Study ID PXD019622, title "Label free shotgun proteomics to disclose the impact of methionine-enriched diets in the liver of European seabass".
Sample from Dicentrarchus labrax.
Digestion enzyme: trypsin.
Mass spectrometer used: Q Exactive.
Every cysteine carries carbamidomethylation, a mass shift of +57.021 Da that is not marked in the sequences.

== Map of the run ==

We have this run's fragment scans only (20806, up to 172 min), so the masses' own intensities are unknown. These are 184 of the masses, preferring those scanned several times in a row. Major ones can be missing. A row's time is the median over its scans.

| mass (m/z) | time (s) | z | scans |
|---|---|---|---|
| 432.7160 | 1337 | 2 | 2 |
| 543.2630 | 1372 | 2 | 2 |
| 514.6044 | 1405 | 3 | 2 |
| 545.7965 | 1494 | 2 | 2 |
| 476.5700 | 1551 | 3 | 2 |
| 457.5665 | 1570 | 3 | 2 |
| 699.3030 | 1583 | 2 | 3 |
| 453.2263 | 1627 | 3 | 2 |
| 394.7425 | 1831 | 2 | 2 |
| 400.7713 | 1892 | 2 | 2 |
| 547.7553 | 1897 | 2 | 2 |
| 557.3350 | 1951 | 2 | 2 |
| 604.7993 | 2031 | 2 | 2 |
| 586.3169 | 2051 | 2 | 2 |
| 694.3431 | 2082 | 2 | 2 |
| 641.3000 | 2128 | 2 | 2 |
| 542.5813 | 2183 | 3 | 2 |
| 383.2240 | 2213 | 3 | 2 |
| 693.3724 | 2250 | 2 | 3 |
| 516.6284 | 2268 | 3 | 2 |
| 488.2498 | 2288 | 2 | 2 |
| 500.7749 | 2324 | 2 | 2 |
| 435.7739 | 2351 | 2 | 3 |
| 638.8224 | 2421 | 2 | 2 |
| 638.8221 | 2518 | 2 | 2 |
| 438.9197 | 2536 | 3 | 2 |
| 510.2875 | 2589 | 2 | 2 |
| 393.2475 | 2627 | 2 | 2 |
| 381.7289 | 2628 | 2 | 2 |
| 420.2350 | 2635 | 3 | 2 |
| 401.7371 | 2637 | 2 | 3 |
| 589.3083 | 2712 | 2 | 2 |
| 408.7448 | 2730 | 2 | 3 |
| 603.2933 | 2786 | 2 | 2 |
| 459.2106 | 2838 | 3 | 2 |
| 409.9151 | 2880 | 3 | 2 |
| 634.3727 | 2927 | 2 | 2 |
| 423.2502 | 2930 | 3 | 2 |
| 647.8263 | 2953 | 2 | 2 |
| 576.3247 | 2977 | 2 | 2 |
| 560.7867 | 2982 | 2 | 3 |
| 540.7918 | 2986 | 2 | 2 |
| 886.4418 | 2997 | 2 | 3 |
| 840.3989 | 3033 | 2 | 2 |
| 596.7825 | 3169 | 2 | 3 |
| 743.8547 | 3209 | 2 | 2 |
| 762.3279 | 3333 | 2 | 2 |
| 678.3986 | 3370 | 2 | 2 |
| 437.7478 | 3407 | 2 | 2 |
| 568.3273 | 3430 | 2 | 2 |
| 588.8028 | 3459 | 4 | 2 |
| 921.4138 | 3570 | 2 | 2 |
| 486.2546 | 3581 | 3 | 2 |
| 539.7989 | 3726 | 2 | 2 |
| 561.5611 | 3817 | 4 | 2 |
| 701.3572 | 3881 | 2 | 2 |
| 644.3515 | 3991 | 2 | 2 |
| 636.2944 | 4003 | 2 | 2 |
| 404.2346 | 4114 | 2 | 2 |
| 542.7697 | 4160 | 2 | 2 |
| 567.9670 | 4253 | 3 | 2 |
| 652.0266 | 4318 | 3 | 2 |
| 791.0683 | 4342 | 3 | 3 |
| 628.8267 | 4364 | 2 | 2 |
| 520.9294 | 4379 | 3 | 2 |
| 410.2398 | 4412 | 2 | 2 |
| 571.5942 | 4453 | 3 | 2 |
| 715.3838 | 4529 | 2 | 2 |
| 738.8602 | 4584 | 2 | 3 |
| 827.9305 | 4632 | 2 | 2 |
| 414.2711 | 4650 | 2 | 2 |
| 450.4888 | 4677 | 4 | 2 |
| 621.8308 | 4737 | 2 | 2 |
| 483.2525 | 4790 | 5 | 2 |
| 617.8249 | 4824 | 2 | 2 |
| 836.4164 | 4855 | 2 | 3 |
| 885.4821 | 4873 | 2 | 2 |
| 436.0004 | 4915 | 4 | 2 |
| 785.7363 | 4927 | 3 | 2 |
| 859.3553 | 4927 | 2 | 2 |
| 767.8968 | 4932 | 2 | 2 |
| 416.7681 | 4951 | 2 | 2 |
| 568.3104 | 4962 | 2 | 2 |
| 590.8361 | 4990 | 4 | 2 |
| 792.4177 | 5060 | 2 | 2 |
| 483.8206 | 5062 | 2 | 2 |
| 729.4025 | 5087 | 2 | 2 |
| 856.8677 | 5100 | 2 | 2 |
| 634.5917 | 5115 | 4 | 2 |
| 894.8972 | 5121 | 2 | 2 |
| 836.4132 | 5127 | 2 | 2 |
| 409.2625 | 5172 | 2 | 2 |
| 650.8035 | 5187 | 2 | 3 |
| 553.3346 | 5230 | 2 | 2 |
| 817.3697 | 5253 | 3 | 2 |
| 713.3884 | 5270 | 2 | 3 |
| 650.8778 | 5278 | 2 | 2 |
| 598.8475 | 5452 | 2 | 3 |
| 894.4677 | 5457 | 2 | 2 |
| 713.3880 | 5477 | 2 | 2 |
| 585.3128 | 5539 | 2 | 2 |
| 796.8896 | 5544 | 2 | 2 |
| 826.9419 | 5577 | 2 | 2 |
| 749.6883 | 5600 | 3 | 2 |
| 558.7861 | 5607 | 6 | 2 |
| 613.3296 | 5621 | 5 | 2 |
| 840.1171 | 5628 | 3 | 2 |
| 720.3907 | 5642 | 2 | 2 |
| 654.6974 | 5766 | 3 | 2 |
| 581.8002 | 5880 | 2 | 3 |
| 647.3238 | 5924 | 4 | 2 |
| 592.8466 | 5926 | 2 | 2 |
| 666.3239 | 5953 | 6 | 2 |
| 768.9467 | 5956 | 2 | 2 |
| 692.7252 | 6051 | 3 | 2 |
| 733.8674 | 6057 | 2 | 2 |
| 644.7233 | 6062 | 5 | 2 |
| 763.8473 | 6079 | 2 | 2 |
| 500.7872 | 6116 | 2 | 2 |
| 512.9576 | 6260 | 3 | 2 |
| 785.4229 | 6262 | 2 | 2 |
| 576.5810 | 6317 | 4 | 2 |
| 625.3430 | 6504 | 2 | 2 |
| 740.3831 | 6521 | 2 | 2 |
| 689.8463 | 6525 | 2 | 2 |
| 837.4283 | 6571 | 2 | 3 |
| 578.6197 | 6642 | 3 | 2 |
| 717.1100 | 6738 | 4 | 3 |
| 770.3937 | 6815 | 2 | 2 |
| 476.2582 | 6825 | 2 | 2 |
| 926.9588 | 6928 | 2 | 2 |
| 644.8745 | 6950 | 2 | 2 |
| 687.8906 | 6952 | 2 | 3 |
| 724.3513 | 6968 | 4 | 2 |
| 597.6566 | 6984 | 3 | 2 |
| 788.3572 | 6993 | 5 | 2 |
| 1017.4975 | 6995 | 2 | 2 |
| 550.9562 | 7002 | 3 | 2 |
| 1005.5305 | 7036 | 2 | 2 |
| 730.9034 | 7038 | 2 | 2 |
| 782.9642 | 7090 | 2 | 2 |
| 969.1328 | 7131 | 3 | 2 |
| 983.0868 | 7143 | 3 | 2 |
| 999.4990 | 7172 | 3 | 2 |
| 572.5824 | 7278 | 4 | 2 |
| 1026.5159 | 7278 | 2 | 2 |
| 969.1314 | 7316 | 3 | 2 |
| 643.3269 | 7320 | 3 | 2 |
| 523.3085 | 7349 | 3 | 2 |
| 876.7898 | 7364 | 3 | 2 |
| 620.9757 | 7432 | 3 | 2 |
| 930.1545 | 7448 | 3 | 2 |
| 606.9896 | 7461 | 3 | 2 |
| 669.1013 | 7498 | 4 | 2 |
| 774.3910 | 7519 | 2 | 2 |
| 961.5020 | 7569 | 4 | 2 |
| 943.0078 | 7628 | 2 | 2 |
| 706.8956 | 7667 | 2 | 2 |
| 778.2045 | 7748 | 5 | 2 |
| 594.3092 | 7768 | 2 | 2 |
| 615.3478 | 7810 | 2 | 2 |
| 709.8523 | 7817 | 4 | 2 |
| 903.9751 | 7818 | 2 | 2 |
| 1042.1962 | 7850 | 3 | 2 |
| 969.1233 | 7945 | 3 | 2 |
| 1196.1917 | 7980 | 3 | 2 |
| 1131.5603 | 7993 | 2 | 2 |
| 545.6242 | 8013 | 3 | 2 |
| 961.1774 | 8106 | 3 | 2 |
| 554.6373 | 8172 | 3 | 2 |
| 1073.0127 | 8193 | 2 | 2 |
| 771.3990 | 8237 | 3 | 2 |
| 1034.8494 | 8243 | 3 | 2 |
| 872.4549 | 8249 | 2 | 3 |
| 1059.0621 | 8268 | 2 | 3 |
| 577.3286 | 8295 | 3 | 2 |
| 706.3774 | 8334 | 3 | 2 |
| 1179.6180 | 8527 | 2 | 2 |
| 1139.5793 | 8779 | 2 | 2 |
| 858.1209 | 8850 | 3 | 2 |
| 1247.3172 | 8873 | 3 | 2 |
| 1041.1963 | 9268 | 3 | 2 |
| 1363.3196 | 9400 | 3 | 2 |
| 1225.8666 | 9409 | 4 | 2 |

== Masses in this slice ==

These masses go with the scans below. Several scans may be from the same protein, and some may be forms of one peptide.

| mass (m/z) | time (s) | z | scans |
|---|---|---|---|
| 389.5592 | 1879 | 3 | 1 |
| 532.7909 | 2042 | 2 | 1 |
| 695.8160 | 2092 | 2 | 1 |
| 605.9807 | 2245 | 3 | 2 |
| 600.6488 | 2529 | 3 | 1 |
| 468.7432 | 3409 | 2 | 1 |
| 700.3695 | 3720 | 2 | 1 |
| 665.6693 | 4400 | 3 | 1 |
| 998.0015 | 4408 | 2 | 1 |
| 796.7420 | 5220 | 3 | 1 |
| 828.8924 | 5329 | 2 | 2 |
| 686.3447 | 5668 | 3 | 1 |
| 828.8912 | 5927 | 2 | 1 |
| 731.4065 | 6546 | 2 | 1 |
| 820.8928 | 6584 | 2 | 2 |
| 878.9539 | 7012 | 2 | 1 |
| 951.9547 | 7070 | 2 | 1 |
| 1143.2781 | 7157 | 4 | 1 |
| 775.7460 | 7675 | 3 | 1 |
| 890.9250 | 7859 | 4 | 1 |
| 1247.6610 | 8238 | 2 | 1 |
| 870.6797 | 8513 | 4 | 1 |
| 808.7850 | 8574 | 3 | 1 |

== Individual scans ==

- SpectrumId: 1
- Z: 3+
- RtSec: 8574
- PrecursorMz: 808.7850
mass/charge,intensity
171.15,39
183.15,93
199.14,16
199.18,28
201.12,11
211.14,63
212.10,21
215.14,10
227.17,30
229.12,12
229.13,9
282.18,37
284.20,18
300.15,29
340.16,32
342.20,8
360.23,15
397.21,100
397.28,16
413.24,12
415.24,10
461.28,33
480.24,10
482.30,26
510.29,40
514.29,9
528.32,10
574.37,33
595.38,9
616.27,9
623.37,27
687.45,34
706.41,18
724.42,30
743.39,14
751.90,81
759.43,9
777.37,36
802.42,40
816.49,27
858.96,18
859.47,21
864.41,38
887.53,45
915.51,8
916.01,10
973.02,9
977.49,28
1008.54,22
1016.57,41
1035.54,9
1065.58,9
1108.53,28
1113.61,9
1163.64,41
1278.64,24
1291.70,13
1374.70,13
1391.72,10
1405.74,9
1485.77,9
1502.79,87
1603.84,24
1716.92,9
Assigned peaks: 360.23 is y3 +GRK; 461.28 is y4 +T; 574.37 is y5 +L; 687.45 is y6 +L; 816.49 is y7 +E; 887.53 is y8 +A; 1016.57 is y9 +E; 1163.64 is y10 +F; 1291.70 is y11 +Q; 1405.74 is y12 +N; 1502.79 is y13 +P; 751.90 is y13^2; 1603.84 is y14 +T; 802.42 is y14^2; 1716.92 is y15 +L; 858.96 is y15^2; 915.51 is y16^2 +I; 973.02 is y17^2 +D; 1008.54 is y18^2 +A; 1113.61 is y20^2 +PL; 199.14 is b2 +VV; 1485.77 is y13-NH3; 743.39 is y13-NH3^2; 171.15 is a2; 183.15 is internal PL-CO; 199.18 is internal IL-CO; 201.12 is internal DI-CO; 211.14 is internal PL; 212.10 is internal PN; 215.14 is internal LT; 227.17 is internal IL; 229.12 is internal DI; 282.18 is internal PLA; 300.15 is internal LAD; 340.16 is internal PNQ; 342.20 is internal DIL; 397.21 is internal PLAD; 413.24 is internal LADI; 510.29 is internal PLADI; 616.27 is internal PNQFE; 623.37 is internal PLADIL; 859.47 is y15^2 M+1; 916.01 is y16^2 M+1
Peptide candidates: {"VVPLADILTPNQFEAELLTGRK": 0.99}
Protein: Pyridoxal kinase (A0A8C4D901)

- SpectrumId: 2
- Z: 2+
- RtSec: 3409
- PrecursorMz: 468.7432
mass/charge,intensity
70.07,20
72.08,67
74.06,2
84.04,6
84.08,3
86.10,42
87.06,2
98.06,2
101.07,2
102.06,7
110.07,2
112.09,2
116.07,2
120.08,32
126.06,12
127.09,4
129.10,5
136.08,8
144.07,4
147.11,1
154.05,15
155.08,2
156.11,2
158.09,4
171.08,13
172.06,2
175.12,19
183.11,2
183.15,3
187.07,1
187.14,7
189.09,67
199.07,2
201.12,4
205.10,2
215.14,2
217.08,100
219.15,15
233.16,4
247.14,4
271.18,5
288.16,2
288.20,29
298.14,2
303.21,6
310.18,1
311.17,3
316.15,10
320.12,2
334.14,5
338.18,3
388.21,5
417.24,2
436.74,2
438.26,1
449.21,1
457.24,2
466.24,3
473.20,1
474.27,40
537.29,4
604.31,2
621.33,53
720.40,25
Assigned peaks: 175.12 is y1 +R; 288.20 is y2 +L; 417.24 is y3 +E; 474.27 is y4 +G; 621.33 is y5 +F; 311.17 is y5^2; 720.40 is y6 +V; 217.08 is b2 +SE; 316.15 is b3 +V; 158.09 is y1-NH3; 271.18 is y2-NH3; 457.24 is y4-NH3; 604.31 is y5-NH3; 199.07 is b2-H2O; 298.14 is b3-H2O; 189.09 is a2; 288.16 is a3; 187.07 is internal GE; 205.10 is internal FG; 219.15 is internal VF-CO; 247.14 is internal VF; 334.14 is internal FGE; 72.08 is immonium V; 84.04 is immonium E-H2O; 86.10 is immonium L/I; 102.06 is immonium E; 112.09 is immonium R-NH3; 120.08 is immonium F
Peptide candidates: {"SEVFGELR": 0.99}
Protein: Glucose-6-phosphate 1-dehydrogenase (A0A8C4NZR9)

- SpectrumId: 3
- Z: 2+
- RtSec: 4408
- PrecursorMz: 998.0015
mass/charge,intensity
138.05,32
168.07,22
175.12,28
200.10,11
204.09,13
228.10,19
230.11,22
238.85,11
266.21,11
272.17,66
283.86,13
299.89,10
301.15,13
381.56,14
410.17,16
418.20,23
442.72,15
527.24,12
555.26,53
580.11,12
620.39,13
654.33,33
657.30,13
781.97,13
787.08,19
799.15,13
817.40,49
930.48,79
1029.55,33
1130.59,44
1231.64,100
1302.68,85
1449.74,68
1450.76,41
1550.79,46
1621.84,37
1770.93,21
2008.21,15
Assigned peaks: 175.12 is y1 +R; 418.20 is y3 +NE; 555.26 is y4 +H; 654.33 is y5 +V; 817.40 is y6 +Y; 930.48 is y7 +L; 1029.55 is y8 +V; 1130.59 is y9 +T; 1231.64 is y10 +T; 1302.68 is y11 +A; 1449.74 is y12 +F; 1550.79 is y13 +T; 1621.84 is y14 +A; 228.10 is b3-H2O; 200.10 is internal QA; 230.11 is internal TQ; 301.15 is internal TQA
Peptide candidates: {"GSTQATFATTVLYVHNER": 0.99}
Protein: Glucose-6-phosphate 1-dehydrogenase (A0A8C4NZR9)

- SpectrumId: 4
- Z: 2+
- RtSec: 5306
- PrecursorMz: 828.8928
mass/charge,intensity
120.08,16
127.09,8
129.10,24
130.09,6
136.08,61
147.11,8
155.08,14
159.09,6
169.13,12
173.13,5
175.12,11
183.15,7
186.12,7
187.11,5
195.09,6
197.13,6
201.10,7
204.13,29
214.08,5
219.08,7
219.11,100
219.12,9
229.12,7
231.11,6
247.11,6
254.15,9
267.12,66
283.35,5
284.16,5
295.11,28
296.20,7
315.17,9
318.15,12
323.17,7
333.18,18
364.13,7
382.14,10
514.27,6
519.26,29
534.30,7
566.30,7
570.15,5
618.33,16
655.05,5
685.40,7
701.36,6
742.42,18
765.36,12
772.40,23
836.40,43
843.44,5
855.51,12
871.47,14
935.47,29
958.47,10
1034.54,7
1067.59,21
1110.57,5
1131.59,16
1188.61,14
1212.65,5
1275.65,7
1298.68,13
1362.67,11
Assigned peaks: 147.11 is y1 +K; 204.13 is y2 +G; 333.18 is y3 +E; 519.26 is y4 +W; 618.33 is y5 +V; 765.36 is y6 +M[+15.9949]; 836.40 is y7 +A; 935.47 is y8 +V; 1034.54 is y9 +V; 1131.59 is y10 +P; 566.30 is y10^2; 1188.61 is y11 +G; 1275.65 is y12 +S; 1362.67 is y13 +S; 295.11 is b2 +YM; 382.14 is b3 +S; 129.10 is y1-H2O; 130.09 is y1-NH3; 186.12 is y2-H2O; 187.11 is y2-NH3; 315.17 is y3-H2O; 701.36 is y6-CH4SO; 772.40 is y7-CH4SO; 871.47 is y8-CH4SO; 1067.59 is y10-CH4SO; 534.30 is y10-CH4SO^2; 1298.68 is y13-CH4SO; 364.13 is b3-H2O; 267.12 is a2; 127.09 is internal GP-CO; 155.08 is internal GP; 169.13 is internal PV-CO; 197.13 is internal PV; 219.08 is internal MS; 254.15 is internal GPV; 296.20 is internal PVV; 318.15 is internal VAM[+15.9949]; 514.27 is internal PVVAM[+15.9949]; 136.08 is immonium Y; 159.09 is immonium W
Peptide candidates: {"YMSSGPVVAM[+15.9949]VWEGK": 0.99}
Protein: Nucleoside diphosphate kinase (LOC127372923, A0A8C4GH80)

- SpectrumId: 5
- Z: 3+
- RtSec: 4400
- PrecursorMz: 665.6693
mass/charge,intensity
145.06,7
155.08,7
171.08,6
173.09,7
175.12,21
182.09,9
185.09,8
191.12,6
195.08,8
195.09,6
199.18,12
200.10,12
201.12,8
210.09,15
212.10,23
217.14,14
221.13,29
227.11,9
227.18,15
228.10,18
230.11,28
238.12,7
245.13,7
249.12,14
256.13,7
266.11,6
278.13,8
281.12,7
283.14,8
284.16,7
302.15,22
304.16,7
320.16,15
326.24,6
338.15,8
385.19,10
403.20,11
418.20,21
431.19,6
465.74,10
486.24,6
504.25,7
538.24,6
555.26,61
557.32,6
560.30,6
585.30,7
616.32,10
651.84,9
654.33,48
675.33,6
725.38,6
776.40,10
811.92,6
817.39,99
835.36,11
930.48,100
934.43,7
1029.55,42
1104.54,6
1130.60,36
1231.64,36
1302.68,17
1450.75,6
The same neutral mass as scan 3, in a different charge state and at about the same time. Shared peaks include that scan's y4, y5, y6, y7, y8, y9, y10 and y11.
Assigned peaks: 175.12 is y1 +R; 304.16 is y2 +E; 418.20 is y3 +N; 555.26 is y4 +H; 278.13 is y4^2; 654.33 is y5 +V; 817.39 is y6 +Y; 930.48 is y7 +L; 465.74 is y7^2; 1029.55 is y8 +V; 1130.60 is y9 +T; 1231.64 is y10 +T; 616.32 is y10^2; 1302.68 is y11 +A; 651.84 is y11^2; 725.38 is y12^2 +F; 145.06 is b2 +GS; 538.24 is y4-NH3; 228.10 is b3-H2O; 155.08 is internal AT-H2O; 173.09 is internal AT; 200.10 is internal QA; 201.12 is internal TV; 212.10 is internal TQ-H2O; 221.13 is internal TF-CO; 230.11 is internal TQ; 249.12 is internal TF; 302.15 is internal ATF-H2O; 320.16 is internal ATF
Peptide candidates: {"GSTQATFATTVLYVHNER": 0.99}
Protein: Glucose-6-phosphate 1-dehydrogenase (A0A8C4NZR9)

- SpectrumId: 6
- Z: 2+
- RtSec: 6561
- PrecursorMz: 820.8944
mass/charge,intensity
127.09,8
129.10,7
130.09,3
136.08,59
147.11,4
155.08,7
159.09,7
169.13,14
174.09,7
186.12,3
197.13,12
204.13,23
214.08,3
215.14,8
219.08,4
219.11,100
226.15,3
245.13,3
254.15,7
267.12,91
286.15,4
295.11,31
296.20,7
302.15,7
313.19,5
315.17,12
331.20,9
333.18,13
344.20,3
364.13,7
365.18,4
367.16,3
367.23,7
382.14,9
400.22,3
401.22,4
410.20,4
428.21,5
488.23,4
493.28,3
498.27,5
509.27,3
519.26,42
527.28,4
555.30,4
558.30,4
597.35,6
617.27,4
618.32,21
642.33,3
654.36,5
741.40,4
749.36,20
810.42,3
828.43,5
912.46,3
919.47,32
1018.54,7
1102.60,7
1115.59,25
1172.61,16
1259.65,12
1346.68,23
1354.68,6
Against scan 4, the neutral mass is about 16.00 Da lighter. Recurring here: scan 4's b2, b3, y1, y2, y3, y4 and y5. Moved by the same mass, divided by the ion's charge: that scan's y6 to 749.36, y8 to 919.47, y9 to 1018.54, y10 to 1115.59, y10^2 to 558.30.
Assigned peaks: 147.11 is y1 +K; 204.13 is y2 +G; 333.18 is y3 +E; 519.26 is y4 +W; 618.32 is y5 +V; 749.36 is y6 +M; 919.47 is y8 +VA; 1018.54 is y9 +V; 1115.59 is y10 +P; 558.30 is y10^2; 1172.61 is y11 +G; 1259.65 is y12 +S; 1346.68 is y13 +S; 295.11 is b2 +YM; 382.14 is b3 +S; 129.10 is y1-H2O; 130.09 is y1-NH3; 186.12 is y2-H2O; 315.17 is y3-H2O; 364.13 is b3-H2O; 267.12 is a2; 127.09 is internal GP-CO; 155.08 is internal GP; 169.13 is internal PV-CO; 197.13 is internal PV; 219.08 is internal MS; 254.15 is internal GPV; 286.15 is internal VW; 296.20 is internal PVV; 302.15 is internal VAM; 367.23 is internal PVVA; 401.22 is internal VVAM; 488.23 is internal AMVW; 498.27 is internal PVVAM; 597.35 is internal PVVAMV; 136.08 is immonium Y; 159.09 is immonium W
Peptide candidates: {"YMSSGPVVAMVWEGK": 0.99}
Protein: Nucleoside diphosphate kinase (LOC127372923, A0A8C4GH80)

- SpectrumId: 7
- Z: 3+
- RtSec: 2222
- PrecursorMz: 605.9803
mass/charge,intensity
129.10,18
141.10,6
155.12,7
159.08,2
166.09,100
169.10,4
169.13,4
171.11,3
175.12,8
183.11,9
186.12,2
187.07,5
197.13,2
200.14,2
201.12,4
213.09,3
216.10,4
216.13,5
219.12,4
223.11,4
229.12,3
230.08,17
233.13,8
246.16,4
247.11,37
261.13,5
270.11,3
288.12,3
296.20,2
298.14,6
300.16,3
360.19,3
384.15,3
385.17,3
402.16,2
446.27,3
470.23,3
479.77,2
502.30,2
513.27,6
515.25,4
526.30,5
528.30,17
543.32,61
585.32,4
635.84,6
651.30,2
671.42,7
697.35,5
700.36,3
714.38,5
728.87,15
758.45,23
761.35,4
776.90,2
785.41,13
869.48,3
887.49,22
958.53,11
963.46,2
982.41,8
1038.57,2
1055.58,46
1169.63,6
Assigned peaks: 175.12 is y1 +R; 446.27 is y4 +GTI; 543.32 is y5 +P; 671.42 is y6 +K; 758.45 is y7 +S; 887.49 is y8 +E; 958.53 is y9 +A; 479.77 is y9^2; 1055.58 is y10 +P; 528.30 is y10^2; 1169.63 is y11 +N; 585.32 is y11^2; 635.84 is y12^2 +T; 700.36 is y13^2 +E; 728.87 is y14^2 +G; 785.41 is y15^2 +L; 247.11 is b2 +VM[+15.9949]; 360.19 is b3 +L; 761.35 is b7; 186.12 is y3-H2O^2; 526.30 is y5-NH3; 869.48 is y8-H2O; 776.90 is y15-NH3^2; 183.11 is b2-CH4SO; 296.20 is b3-CH4SO; 697.35 is b7-CH4SO; 219.12 is a2; 141.10 is internal PA-CO; 159.08 is internal GT; 169.10 is internal PA; 171.11 is internal LG; 187.07 is internal GE; 216.10 is internal TN; 216.13 is internal SK; 233.13 is internal M[+15.9949]L-CO; 261.13 is internal M[+15.9949]L; 270.11 is internal GET-H2O; 288.12 is internal GET; 298.14 is internal PAE; 300.16 is internal LGE; 385.17 is internal PAES; 402.16 is internal GETN; 513.27 is internal PAESK
Peptide candidates: {"VM[+15.9949]LGETNPAESKPGTIR": 0.99}
Protein: Nucleoside diphosphate kinase (LOC127372923, A0A8C4GH80)

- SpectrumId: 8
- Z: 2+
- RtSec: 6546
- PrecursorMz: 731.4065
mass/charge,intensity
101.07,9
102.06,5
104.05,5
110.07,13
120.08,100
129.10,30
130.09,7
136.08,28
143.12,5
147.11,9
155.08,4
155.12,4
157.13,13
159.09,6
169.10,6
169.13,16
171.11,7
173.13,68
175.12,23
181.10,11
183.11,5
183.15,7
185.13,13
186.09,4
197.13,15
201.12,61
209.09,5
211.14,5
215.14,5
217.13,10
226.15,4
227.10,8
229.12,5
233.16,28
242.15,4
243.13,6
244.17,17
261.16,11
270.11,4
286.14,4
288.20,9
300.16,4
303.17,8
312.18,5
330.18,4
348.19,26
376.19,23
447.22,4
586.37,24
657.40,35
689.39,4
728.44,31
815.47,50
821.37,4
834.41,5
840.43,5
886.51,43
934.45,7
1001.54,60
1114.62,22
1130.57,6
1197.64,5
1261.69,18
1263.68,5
Assigned peaks: 175.12 is y1 +R; 288.20 is y2 +L; 586.37 is y5 +GQI; 657.40 is y6 +A; 728.44 is y7 +A; 815.47 is y8 +S; 886.51 is y9 +A; 1001.54 is y10 +D; 1114.62 is y11 +L; 1261.69 is y12 +F; 201.12 is b2 +TV; 348.19 is b3 +F; 183.11 is b2-H2O; 330.18 is b3-H2O; 173.13 is a2; 186.09 is internal GQ; 229.12 is internal LD; 233.16 is internal FL-CO; 242.15 is internal QI; 261.16 is internal FL; 300.16 is internal LDA; 376.19 is internal FLD; 447.22 is internal FLDA; 101.07 is immonium Q; 120.08 is immonium F
Peptide candidates: {"TVFLDASAAGQILR": 0.99}
Protein: Coagulation factor VII (LOC127362789, A0A8P4GHE6)

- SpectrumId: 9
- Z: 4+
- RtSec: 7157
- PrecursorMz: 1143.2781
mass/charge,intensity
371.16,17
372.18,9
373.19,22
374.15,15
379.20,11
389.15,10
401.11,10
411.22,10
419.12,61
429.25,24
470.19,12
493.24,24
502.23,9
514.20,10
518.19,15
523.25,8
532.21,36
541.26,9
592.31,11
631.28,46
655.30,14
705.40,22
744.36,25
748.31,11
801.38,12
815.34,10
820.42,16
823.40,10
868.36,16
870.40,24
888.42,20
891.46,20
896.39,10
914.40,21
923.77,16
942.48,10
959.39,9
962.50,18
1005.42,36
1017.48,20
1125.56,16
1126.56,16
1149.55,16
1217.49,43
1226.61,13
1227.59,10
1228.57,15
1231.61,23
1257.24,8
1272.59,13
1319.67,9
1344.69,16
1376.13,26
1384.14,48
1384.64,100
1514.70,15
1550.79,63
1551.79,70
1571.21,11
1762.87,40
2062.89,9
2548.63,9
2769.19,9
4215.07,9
Assigned peaks: none
Peptide candidates: unknown

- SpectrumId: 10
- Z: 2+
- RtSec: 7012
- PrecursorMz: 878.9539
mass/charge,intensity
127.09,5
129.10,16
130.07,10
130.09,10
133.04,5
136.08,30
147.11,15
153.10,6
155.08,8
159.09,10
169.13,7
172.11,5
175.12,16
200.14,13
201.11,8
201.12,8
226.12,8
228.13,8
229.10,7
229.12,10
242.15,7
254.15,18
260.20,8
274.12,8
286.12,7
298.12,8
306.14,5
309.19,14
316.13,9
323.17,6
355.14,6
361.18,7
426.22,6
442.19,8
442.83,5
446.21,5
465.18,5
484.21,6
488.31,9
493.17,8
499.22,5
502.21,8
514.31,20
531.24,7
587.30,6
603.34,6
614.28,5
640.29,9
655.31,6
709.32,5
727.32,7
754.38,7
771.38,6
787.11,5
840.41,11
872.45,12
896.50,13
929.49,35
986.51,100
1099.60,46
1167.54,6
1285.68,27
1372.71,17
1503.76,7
Assigned peaks: 147.11 is y1 +K; 260.20 is y2 +I; 488.31 is y4 +EV; 603.34 is y5 +D; 929.49 is y8 +PQT; 986.51 is y9 +G; 1099.60 is y10 +L; 1285.68 is y11 +W; 1372.71 is y12 +S; 1503.76 is y13 +M; 254.15 is b3 +VGP; 771.38 is b7; 130.09 is y1-NH3; 640.29 is b6-H2O; 129.10 is a2; 127.09 is internal GP-CO; 155.08 is internal GP; 201.11 is internal PM-CO; 201.12 is internal EV-CO; 226.12 is internal PQ; 229.10 is internal PM; 229.12 is internal EV; 274.12 is internal SW; 286.12 is internal GPM; 298.12 is internal PMS-H2O; 316.13 is internal PMS; 442.19 is internal PQTD; 502.21 is internal PMSW; 159.09 is immonium W
Peptide candidates: {"VGPMSWLGPQTDEVIK": 0.99}
Protein: Ferrochelatase (fech, A0A8P4KBL2)

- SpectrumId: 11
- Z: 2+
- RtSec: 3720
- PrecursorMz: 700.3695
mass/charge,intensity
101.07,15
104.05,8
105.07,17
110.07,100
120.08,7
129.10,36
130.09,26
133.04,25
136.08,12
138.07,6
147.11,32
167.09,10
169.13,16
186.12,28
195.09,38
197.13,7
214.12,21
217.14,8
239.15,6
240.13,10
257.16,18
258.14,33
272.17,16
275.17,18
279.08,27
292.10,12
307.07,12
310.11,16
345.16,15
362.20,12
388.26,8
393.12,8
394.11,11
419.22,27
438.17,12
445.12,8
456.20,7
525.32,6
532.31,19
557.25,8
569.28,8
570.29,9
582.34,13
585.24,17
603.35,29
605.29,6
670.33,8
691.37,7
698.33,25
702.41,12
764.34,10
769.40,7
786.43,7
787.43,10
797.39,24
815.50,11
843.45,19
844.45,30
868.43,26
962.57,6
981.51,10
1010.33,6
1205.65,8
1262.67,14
Assigned peaks: 147.11 is y1 +K; 275.17 is y2 +Q; 362.20 is y3 +S; 419.22 is y4 +G; 532.31 is y5 +L; 603.35 is y6 +A; 702.41 is y7 +V; 815.50 is y8 +L; 962.57 is y9 +F; 1205.65 is y11 +DQ; 1262.67 is y12 +G; 195.09 is b2 +HG; 310.11 is b3 +D; 438.17 is b4 +Q; 585.24 is b5 +F; 698.33 is b6 +L; 797.39 is b7 +V; 868.43 is b8 +A; 981.51 is b9 +L; 129.10 is y1-H2O; 130.09 is y1-NH3; 257.16 is y2-H2O; 258.14 is y2-NH3; 292.10 is b3-H2O; 167.09 is a2; 557.25 is a5; 670.33 is a6; 769.40 is a7; 691.37 is p-H2O^2; 101.07 is immonium Q; 110.07 is immonium H; 120.08 is immonium F
Peptide candidates: {"HGDQFLVALGSQK": 0.99}
Protein: Pyridoxal kinase (A0A8C4D901)

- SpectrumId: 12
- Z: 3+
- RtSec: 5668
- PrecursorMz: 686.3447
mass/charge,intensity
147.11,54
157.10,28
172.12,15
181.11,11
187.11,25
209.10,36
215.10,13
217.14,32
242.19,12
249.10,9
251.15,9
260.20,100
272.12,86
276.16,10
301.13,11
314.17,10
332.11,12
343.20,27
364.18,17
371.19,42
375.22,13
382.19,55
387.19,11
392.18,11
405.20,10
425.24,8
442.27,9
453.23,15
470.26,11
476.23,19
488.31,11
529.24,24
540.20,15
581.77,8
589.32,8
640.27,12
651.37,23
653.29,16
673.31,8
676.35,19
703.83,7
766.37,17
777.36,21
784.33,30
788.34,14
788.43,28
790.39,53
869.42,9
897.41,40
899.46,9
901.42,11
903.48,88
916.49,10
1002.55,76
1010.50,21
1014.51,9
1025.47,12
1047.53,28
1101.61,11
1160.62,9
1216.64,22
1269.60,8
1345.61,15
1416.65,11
Assigned peaks: 147.11 is y1 +K; 260.20 is y2 +L; 375.22 is y3 +D; 488.31 is y4 +I; 651.37 is y5 +Y; 788.43 is y6 +H; 916.49 is y7 +Q; 1047.53 is y8 +M; 1160.62 is y9 +L; 382.19 is b3 +MLH; 453.23 is b4 +A; 784.33 is b7 +SED; 897.41 is b8 +L; 1010.50 is b9 +L; 1269.60 is b11 +MQ; 703.83 is b12^2 +H; 242.19 is y2-H2O; 899.46 is y7-NH3; 364.18 is b3-H2O; 217.14 is a2; 869.42 is a8; 332.11 is internal SED; 392.18 is internal YID; 529.24 is internal HYID
Peptide candidates: {"MLHASEDLLMQHYIDLK": 0.99}
Protein: Nucleoside diphosphate kinase (LOC127372923, A0A8C4GH80)
Another precursor seems to contribute: GVDVVLNSLAEEK/2 at m/z 686.87, with 157.10 is b2; 272.12 is b3; 276.16 is y2; 371.19 is b4; 405.20 is y3; 470.26 is b5; 476.23 is y4; 589.32 is y5; 676.35 is y6; 790.39 is y7; 903.48 is y8; 1002.55 is y9; 1101.61 is y10; 1216.64 is y11

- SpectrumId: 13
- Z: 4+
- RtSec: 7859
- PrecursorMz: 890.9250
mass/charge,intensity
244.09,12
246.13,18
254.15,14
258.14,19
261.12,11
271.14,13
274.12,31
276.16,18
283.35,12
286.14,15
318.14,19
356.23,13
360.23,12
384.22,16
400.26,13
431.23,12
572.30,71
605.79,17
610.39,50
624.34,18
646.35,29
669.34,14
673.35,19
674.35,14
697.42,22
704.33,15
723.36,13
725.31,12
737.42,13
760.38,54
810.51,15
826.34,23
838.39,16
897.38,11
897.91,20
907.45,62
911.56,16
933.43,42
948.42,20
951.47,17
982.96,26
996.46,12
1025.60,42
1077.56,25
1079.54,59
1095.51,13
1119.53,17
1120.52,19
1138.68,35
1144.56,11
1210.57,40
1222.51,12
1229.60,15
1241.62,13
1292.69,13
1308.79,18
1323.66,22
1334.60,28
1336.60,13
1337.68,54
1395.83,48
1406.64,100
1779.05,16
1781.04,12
Assigned peaks: 276.16 is y2 +EK; 646.35 is y5 +VRD; 1406.64 is y13; 897.91 is y16^2 +MEK; 933.43 is y17^2 +A; 982.96 is y18^2 +V; 1119.53 is y20^2 +CL; 725.31 is b6; 838.39 is b7 +L; 951.47 is b8 +L; 1079.54 is b9 +Q; 1210.57 is b10 +M; 605.79 is b10^2; 1323.66 is b11 +L; 258.14 is y2-H2O; 318.14 is a3; 384.22 is internal KPAS
Peptide candidates: {"DVMQNHLLQMLCLVAMEKPASTSSDDVRDEK": 0.90}
Protein: Glucose-6-phosphate 1-dehydrogenase (A0A8C4NZR9)

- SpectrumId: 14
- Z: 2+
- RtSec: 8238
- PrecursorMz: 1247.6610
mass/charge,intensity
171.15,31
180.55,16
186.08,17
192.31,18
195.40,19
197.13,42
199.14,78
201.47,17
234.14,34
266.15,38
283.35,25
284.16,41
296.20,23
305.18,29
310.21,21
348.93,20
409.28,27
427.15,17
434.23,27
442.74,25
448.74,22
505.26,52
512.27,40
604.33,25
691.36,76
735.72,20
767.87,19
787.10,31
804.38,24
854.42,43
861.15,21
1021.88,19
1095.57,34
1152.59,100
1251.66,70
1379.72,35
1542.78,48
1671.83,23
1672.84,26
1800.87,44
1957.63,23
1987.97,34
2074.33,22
Assigned peaks: 234.14 is y2 +SK; 305.18 is y3 +A; 434.23 is y4 +E; 505.26 is y5 +A; 604.33 is y6 +V; 691.36 is y7 +S; 854.42 is y8 +Y; 1095.57 is y10 +QL; 1152.59 is y11 +G; 1251.66 is y12 +V; 1379.72 is y13 +Q; 1542.78 is y14 +Y; 1671.83 is y15 +E; 1800.87 is y16 +E; 199.14 is b2 +VV; 409.28 is b4 +LP; 171.15 is a2; 197.13 is internal PV; 266.15 is internal PVS-H2O; 284.16 is internal PVS; 310.21 is internal VLP; 512.27 is internal PVSVE; 1672.84 is y15 M+1
Peptide candidates: {"VVLPVSVEEYQVGQLYSVAEASK": 0.99}
Protein: Phosphatidylinositol transfer protein beta isoform (pitpnb, A0A8P4G550)

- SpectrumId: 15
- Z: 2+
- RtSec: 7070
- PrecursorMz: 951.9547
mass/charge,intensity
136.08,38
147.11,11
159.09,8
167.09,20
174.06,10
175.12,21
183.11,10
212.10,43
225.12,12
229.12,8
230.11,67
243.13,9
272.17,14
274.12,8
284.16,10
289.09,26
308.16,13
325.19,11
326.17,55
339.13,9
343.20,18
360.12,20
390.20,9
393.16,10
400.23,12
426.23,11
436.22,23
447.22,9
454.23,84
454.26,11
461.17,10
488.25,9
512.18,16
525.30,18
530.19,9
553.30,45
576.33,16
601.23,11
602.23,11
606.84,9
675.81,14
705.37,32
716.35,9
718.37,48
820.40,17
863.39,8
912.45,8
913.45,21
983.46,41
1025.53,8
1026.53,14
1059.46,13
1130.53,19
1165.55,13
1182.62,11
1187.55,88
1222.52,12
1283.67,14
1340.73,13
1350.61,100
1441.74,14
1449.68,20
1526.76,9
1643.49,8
Assigned peaks: 147.11 is y1 +K; 576.33 is y4 +CLR; 705.37 is y5 +E; 820.40 is y6 +D; 983.46 is y7 +Y; 1130.53 is y8 +F; 1187.55 is y9 +G; 1350.61 is y10 +Y; 675.81 is y10^2; 1449.68 is y11 +V; 225.12 is b2 +[-17.0265]-QI; 326.17 is b3 +T; 454.23 is b4 +Q; 553.30 is b5 +V; 716.35 is b6 +Y; 308.16 is b3-H2O; 436.22 is b4-H2O; 426.23 is a4; 525.30 is a5; 212.10 is internal TQ-H2O; 230.11 is internal TQ; 274.12 is internal CL; 325.19 is internal ITQ-H2O; 343.20 is internal ITQ; 136.08 is immonium Y
Peptide candidates: {"[-17.0265]-QITQVYGFYDECLRK": 0.99}
Protein: Serine/threonine-protein phosphatase (LOC127375937, A0A8C4E592)

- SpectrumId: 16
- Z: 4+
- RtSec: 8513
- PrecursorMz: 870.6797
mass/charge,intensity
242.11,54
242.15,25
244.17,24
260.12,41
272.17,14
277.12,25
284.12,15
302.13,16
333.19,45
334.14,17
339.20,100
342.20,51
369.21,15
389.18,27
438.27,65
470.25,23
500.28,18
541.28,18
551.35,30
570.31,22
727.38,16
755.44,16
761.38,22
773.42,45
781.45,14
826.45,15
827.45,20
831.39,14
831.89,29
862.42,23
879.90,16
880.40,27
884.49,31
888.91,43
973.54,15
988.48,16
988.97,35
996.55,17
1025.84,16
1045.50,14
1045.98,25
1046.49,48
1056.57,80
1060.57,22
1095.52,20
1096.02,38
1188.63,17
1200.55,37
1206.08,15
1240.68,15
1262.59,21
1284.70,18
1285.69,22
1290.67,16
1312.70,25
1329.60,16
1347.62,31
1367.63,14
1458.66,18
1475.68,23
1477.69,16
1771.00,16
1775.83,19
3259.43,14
Assigned peaks: 333.19 is y2 +WK; 470.25 is y3 +H; 541.28 is y4 +A; 761.38 is y6 +GY; 862.42 is y7 +T; 1200.55 is y10 +SNH; 1347.62 is y11 +F; 1475.68 is y12 +Q; 831.39 is y14^2 +SV; 1775.83 is y15 +N; 988.48 is y17^2 +SI; 1045.98 is y18^2 +D; 1095.52 is y19^2 +V; 260.12 is b3 +SAT; 1290.67 is b12; 1329.60 is y11-H2O; 1458.66 is y12-NH3; 879.90 is y15-NH3^2; 242.11 is b3-H2O; 389.18 is b4-H2O; 727.38 is b7-H2O; 826.45 is b8-H2O; 996.55 is b10-H2O; 284.12 is internal VDS-H2O; 302.13 is internal VDS; 334.14 is internal GFE; 339.20 is internal PLQ; 438.27 is internal PLQV; 551.35 is internal PLQVL; 880.40 is y15-NH3^2 M+1; 988.97 is y17^2 M+1; 1046.49 is y18^2 M+1; 1096.02 is y19^2 M+1
Peptide candidates: {"SATFPLQVLGFEVDSINSVQFSNHTGYAHWK": 0.90}
Protein: Pyridoxal kinase (A0A8C4D901)

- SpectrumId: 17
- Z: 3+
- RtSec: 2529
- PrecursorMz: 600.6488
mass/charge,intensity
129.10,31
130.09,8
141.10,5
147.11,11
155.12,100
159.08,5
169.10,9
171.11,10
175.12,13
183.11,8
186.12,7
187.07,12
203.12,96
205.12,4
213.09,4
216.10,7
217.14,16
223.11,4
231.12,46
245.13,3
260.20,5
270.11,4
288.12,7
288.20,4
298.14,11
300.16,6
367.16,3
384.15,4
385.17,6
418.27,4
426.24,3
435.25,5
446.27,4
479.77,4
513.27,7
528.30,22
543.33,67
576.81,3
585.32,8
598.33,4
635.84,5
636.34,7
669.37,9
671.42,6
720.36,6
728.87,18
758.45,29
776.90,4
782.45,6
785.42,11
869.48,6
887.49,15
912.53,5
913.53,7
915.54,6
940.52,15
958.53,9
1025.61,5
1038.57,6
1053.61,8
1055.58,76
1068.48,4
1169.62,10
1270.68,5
Compared with scan 7, the neutral mass is about 15.99 Da lighter. Shared peaks include scan 7's y9^2, y10, y10^2, y11, y11^2, y12^2, y14^2 and y15^2. Shifted by that mass: scan 7's b2 to 231.12.
Assigned peaks: 175.12 is y1 +R; 288.20 is y2 +I; 446.27 is y4 +GT; 543.33 is y5 +P; 671.42 is y6 +K; 758.45 is y7 +S; 887.49 is y8 +E; 958.53 is y9 +A; 479.77 is y9^2; 1055.58 is y10 +P; 528.30 is y10^2; 1169.62 is y11 +N; 585.32 is y11^2; 1270.68 is y12 +T; 635.84 is y12^2; 728.87 is y14^2 +GE; 785.42 is y15^2 +L; 231.12 is b2 +VM; 186.12 is y3-H2O^2; 869.48 is y8-H2O; 435.25 is y8-H2O^2; 940.52 is y9-H2O; 1038.57 is y10-NH3; 576.81 is y11-NH3^2; 720.36 is y14-NH3^2; 776.90 is y15-NH3^2; 203.12 is a2; 141.10 is internal PA-CO; 159.08 is internal GT; 169.10 is internal PA; 171.11 is internal LG; 187.07 is internal GE; 216.10 is internal TN; 217.14 is internal ML-CO; 245.13 is internal ML; 270.11 is internal GET-H2O; 288.12 is internal GET; 298.14 is internal PAE; 300.16 is internal LGE; 385.17 is internal PAES; 513.27 is internal PAESK; 636.34 is y12^2 M+1
Peptide candidates: {"VMLGETNPAESKPGTIR": 0.99}
Protein: Nucleoside diphosphate kinase (LOC127372923, A0A8C4GH80)

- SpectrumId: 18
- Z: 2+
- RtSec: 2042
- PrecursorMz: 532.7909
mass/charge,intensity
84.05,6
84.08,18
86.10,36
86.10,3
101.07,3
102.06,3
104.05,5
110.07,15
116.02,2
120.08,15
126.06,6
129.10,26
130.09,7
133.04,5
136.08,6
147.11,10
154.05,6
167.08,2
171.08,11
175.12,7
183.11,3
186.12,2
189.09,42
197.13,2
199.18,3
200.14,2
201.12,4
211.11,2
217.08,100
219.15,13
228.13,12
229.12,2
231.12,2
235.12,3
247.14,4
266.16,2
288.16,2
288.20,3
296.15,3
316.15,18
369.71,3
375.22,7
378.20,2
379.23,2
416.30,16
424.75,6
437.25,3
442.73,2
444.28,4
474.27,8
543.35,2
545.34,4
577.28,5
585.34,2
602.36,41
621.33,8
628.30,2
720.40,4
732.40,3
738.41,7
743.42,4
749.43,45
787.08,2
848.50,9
Relative to scan 2, the neutral mass is about 128.10 Da heavier. Recurring here: that scan's b2 and b3. Shifted by that mass, divided by the ion's charge: scan 2's y2 to 416.30 (y3 here), y3 to 545.34 (y4 here), y4 to 602.36 (y5 here), y5 to 749.43 (y6 here), y5^2 to 375.22 (y6^2 here).
Assigned peaks: 147.11 is y1 +K; 416.30 is y3 +LR; 545.34 is y4 +E; 602.36 is y5 +G; 749.43 is y6 +F; 375.22 is y6^2; 848.50 is y7 +V; 424.75 is y7^2; 217.08 is b2 +SE; 316.15 is b3 +V; 129.10 is y1-H2O; 130.09 is y1-NH3; 585.34 is y5-NH3; 732.40 is y6-NH3; 189.09 is a2; 288.16 is a3; 201.12 is internal EV-CO; 211.11 is internal EV-H2O; 219.15 is internal VF-CO; 229.12 is internal EV; 247.14 is internal VF; 84.05 is immonium E-H2O; 84.08 is immonium K-NH3; 86.10 is immonium L/I; 102.06 is immonium E; 120.08 is immonium F
Peptide candidates: {"SEVFGELRK": 0.99}
Protein: Glucose-6-phosphate 1-dehydrogenase (A0A8C4NZR9)

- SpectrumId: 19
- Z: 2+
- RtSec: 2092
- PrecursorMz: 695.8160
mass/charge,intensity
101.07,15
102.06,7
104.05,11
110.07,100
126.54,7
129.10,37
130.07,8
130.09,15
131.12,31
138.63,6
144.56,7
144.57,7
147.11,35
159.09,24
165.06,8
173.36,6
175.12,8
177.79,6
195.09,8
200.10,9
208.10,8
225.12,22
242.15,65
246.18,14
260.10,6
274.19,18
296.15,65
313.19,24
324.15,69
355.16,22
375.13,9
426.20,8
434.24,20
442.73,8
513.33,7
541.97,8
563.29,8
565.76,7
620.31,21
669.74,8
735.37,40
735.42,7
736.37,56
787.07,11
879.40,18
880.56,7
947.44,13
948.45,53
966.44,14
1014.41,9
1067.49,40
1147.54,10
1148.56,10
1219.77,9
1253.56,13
Assigned peaks: 147.11 is y1 +K; 246.18 is y2 +V; 434.24 is y4 +GM; 563.29 is y5 +E; 620.31 is y6 +G; 879.40 is y8 +MQ; 966.44 is y9 +S; 1067.49 is y10 +T; 1253.56 is y11 +W; 324.15 is b2 +HW; 1014.41 is b9; 129.10 is y1-H2O; 130.09 is y1-NH3; 296.15 is a2; 260.10 is internal MQ; 375.13 is internal GEGM; 101.07 is immonium Q; 102.06 is immonium E; 104.05 is immonium M; 110.07 is immonium H; 159.09 is immonium W
Peptide candidates: {"HWTSMQGEGMVK": 0.99}
Protein: Ferrochelatase (fech, A0A8P4KBL2)

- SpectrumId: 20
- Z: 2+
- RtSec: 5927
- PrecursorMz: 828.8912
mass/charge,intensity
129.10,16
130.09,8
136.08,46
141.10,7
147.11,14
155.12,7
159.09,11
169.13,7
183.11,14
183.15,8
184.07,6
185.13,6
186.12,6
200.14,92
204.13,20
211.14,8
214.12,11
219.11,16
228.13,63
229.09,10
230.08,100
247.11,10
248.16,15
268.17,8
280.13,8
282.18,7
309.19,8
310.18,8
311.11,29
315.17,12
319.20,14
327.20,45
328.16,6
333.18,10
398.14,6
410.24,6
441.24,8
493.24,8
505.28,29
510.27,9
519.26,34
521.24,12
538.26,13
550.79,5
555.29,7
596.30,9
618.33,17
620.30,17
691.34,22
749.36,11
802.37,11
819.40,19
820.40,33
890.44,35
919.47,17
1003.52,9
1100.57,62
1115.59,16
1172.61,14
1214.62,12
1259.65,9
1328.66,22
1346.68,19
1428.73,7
The same precursor as scan 4, but 10 min later. A modification may sit on another residue here, which would move the fragments between the two sites. The peaks in common include scan 4's y1, y2, y3, y4 and y5.
Assigned peaks: 147.11 is y1 +K; 204.13 is y2 +G; 333.18 is y3 +E; 519.26 is y4 +W; 618.33 is y5 +V; 749.36 is y6 +M; 820.40 is y7 +A; 919.47 is y8 +V; 1115.59 is y10 +PV; 1172.61 is y11 +G; 1259.65 is y12 +S; 1346.68 is y13 +S; 311.11 is b2 +YM[+15.9949]; 398.14 is b3 +S; 129.10 is y1-H2O; 130.09 is y1-NH3; 186.12 is y2-H2O; 315.17 is y3-H2O; 1328.66 is y13-H2O; 247.11 is b2-CH4SO; 136.08 is immonium Y; 159.09 is immonium W
Peptide candidates: {"YM[+15.9949]SSGPVVAMVWEGK": 0.99}
Protein: Nucleoside diphosphate kinase (LOC127372923, A0A8C4GH80)
Another precursor seems to contribute: NLVNNPLAQADWATK/2 at m/z 827.93, with 228.13 is b2; 248.16 is y2; 319.20 is y3; 327.20 is b3; 441.24 is b4; 505.28 is y4; 555.29 is b5; 620.30 is y5; 691.34 is y6; 819.40 is y7; 890.44 is y8; 1003.52 is y9; 1100.57 is y10; 1214.62 is y11

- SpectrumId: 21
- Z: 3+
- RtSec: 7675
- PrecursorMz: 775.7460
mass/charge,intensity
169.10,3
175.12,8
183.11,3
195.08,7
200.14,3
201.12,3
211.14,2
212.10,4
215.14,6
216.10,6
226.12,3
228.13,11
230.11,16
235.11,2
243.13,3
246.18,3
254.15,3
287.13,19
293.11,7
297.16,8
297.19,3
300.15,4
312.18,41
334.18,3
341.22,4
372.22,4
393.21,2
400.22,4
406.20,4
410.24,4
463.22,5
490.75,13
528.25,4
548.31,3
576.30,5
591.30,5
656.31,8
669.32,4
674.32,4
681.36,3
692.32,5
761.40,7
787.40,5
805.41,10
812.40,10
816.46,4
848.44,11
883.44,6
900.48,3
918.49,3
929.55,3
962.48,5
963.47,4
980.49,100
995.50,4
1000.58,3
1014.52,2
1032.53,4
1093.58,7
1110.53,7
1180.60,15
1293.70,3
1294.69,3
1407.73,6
Assigned peaks: 175.12 is y1 +R; 312.18 is y2 +H; 528.25 is y4 +TD; 656.31 is y5 +Q; 812.40 is y7 +GV; 883.44 is y8 +A; 980.49 is y9 +P; 490.75 is y9^2; 1093.58 is y10 +I; 1180.60 is y11 +S; 1293.70 is y12 +L; 1407.73 is y13 +N; 230.11 is b2 +TQ; 287.13 is b3 +G; 400.22 is b4 +L; 692.32 is b6 +YE; 805.41 is b7 +I; 918.49 is b8 +L; 1032.53 is b9 +N; 962.48 is y9-H2O; 963.47 is y9-NH3; 212.10 is b2-H2O; 674.32 is b6-H2O; 787.40 is b7-H2O; 900.48 is b8-H2O; 1014.52 is b9-H2O; 372.22 is a4; 169.10 is internal PA; 183.11 is internal LS-H2O; 200.14 is internal LN-CO; 201.12 is internal LS; 211.14 is internal IP; 215.14 is internal EI-CO; 226.12 is internal PAG; 228.13 is internal LN; 243.13 is internal EI; 293.11 is internal YE; 334.18 is internal GLY; 341.22 is internal ILN; 406.20 is internal LYE; 463.22 is internal GLYE
Peptide candidates: {"TQGLYEILNLSIPAGVQTDHR": 0.99}
Protein: DnaJ homolog subfamily A member 3, mitochondrial (dnaja3a, A0A8C4GUG4)

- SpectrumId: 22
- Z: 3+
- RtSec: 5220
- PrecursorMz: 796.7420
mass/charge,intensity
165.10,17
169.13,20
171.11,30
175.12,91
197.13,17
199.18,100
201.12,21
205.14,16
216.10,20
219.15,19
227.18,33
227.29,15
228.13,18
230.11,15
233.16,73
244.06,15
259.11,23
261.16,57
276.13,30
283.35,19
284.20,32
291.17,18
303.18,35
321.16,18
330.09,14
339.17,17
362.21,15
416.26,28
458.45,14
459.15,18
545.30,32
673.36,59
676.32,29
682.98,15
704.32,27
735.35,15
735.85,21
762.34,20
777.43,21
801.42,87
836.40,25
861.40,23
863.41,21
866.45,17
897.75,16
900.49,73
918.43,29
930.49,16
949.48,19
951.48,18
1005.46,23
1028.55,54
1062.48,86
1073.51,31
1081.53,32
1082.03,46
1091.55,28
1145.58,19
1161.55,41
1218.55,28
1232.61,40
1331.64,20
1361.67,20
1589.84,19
Assigned peaks: 175.12 is y1 +R; 303.18 is y2 +Q; 416.26 is y3 +L; 545.30 is y4 +E; 673.36 is y5 +Q; 801.42 is y6 +Q; 900.49 is y7 +V; 1028.55 is y8 +Q; 1081.53 is y19^2; 227.18 is b2 +LL; 284.20 is b3 +G; 930.49 is b8; 1145.58 is b11 +GAS; 1232.61 is b12 +S; 199.18 is a2; 216.10 is internal GAS; 1082.03 is y19^2 M+1
Peptide candidates: {"LLGFMRPDGASSQQVQQELQR": 0.99}
Protein: Nuclear pore complex protein Nup155 (nup155, A0A8C4EXC7)

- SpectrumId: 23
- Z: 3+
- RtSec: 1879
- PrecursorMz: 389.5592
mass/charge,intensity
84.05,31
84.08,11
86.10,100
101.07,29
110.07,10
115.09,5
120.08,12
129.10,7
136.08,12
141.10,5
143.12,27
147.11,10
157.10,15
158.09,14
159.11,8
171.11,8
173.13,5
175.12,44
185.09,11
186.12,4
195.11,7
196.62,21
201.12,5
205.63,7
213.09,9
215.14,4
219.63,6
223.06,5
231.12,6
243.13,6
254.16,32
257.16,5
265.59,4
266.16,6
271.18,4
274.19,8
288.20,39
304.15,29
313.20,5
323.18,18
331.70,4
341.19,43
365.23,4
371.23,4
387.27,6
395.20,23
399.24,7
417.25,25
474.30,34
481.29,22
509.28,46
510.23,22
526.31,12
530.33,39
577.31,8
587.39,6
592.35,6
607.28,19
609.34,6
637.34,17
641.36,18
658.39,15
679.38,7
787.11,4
Assigned peaks: 175.12 is y1 +R; 288.20 is y2 +L; 417.25 is y3 +E; 530.33 is y4 +L; 658.39 is y5 +Q; 254.16 is b2 +RP; 341.19 is b3 +S; 219.63 is b4^2 +P; 509.28 is b5 +A; 637.34 is b6 +Q; 158.09 is y1-NH3; 271.18 is y2-NH3; 399.24 is y3-H2O; 641.36 is y5-NH3; 323.18 is b3-H2O; 313.20 is a3; 481.29 is a5; 609.34 is a6; 157.10 is internal PS-CO; 185.09 is internal PS; 215.14 is internal LE-CO; 243.13 is internal LE; 84.05 is immonium E-H2O; 86.10 is immonium L/I; 101.07 is immonium Q
Peptide candidates: {"RPSPAQLELR": 0.99}
Protein: Pyridoxal kinase (A0A8C4D901)

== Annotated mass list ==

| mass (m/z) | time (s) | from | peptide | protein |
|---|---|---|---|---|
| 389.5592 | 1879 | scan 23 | RPSPAQLELR | Pyridoxal kinase (A0A8C4D901) |
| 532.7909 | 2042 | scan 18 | SEVFGELRK | Glucose-6-phosphate 1-dehydrogenase (A0A8C4NZR9) |
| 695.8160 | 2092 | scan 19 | HWTSMQGEGMVK | fech |
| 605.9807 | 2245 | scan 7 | VM[+15.9949]LGETNPAESKPGTIR | Nucleoside diphosphate kinase (A0A8C4GH80) |
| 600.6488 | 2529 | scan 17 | VMLGETNPAESKPGTIR | Nucleoside diphosphate kinase (A0A8C4GH80) |
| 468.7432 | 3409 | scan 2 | SEVFGELR | Glucose-6-phosphate 1-dehydrogenase (A0A8C4NZR9) |
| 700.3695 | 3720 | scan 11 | HGDQFLVALGSQK | Pyridoxal kinase (A0A8C4D901) |
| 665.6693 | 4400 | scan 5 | GSTQATFATTVLYVHNER | Glucose-6-phosphate 1-dehydrogenase (A0A8C4NZR9) |
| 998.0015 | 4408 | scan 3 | GSTQATFATTVLYVHNER | Glucose-6-phosphate 1-dehydrogenase (A0A8C4NZR9) |
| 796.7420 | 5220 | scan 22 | LLGFMRPDGASSQQVQQELQR | nup155 |
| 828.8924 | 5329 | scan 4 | YMSSGPVVAM[+15.9949]VWEGK | Nucleoside diphosphate kinase (A0A8C4GH80) |
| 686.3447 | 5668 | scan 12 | MLHASEDLLMQHYIDLK | Nucleoside diphosphate kinase (A0A8C4GH80) |
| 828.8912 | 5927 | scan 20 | YM[+15.9949]SSGPVVAMVWEGK | Nucleoside diphosphate kinase (A0A8C4GH80) |
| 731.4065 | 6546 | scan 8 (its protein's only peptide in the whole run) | TVFLDASAAGQILR | Coagulation factor VII (A0A8P4GHE6) (rests on one peptide) |
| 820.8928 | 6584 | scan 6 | YMSSGPVVAMVWEGK | Nucleoside diphosphate kinase (A0A8C4GH80) |
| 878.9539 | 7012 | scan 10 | VGPMSWLGPQTDEVIK | fech |
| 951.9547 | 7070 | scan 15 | [-17.0265]-QITQVYGFYDECLRK | Serine/threonine-protein phosphatase (A0A8C4E592) |
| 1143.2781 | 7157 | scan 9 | unlabelled | - |
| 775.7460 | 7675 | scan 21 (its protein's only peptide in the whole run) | TQGLYEILNLSIPAGVQTDHR | dnaja3a (rests on one peptide) |
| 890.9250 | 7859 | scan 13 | DVMQNHLLQMLCLVAMEKPASTSSDDVRDEK | Glucose-6-phosphate 1-dehydrogenase (A0A8C4NZR9) |
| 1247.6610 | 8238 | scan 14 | VVLPVSVEEYQVGQLYSVAEASK | pitpnb |
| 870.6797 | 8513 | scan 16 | SATFPLQVLGFEVDSINSVQFSNHTGYAHWK | Pyridoxal kinase (A0A8C4D901) |
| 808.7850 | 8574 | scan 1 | VVPLADILTPNQFEAELLTGRK | Pyridoxal kinase (A0A8C4D901) |

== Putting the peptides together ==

- Scans 1, 11, 16 and 23: 4 peptides of Pyridoxal kinase (A0A8C4D901). These scans cover residues 21-51, 134-155, 190-202 and 279-288 of its 312 residues.
- Scans 2, 3, 5, 13 and 18: 4 peptides of Glucose-6-phosphate 1-dehydrogenase (A0A8C4NZR9). These scans cover residues 37-45, 285-315 and 358-375 of its 542 residues.
- Scans 4, 6, 7, 12, 17 and 20: 3 peptides of Nucleoside diphosphate kinase (LOC127372923, A0A8C4GH80). These scans cover residues 41-57, 68-82 and 90-106 of its 152 residues.
- Scans 10 and 19: 2 peptides of Ferrochelatase (fech, A0A8P4KBL2). These scans cover residues 131-142 and 302-317 of its 421 residues.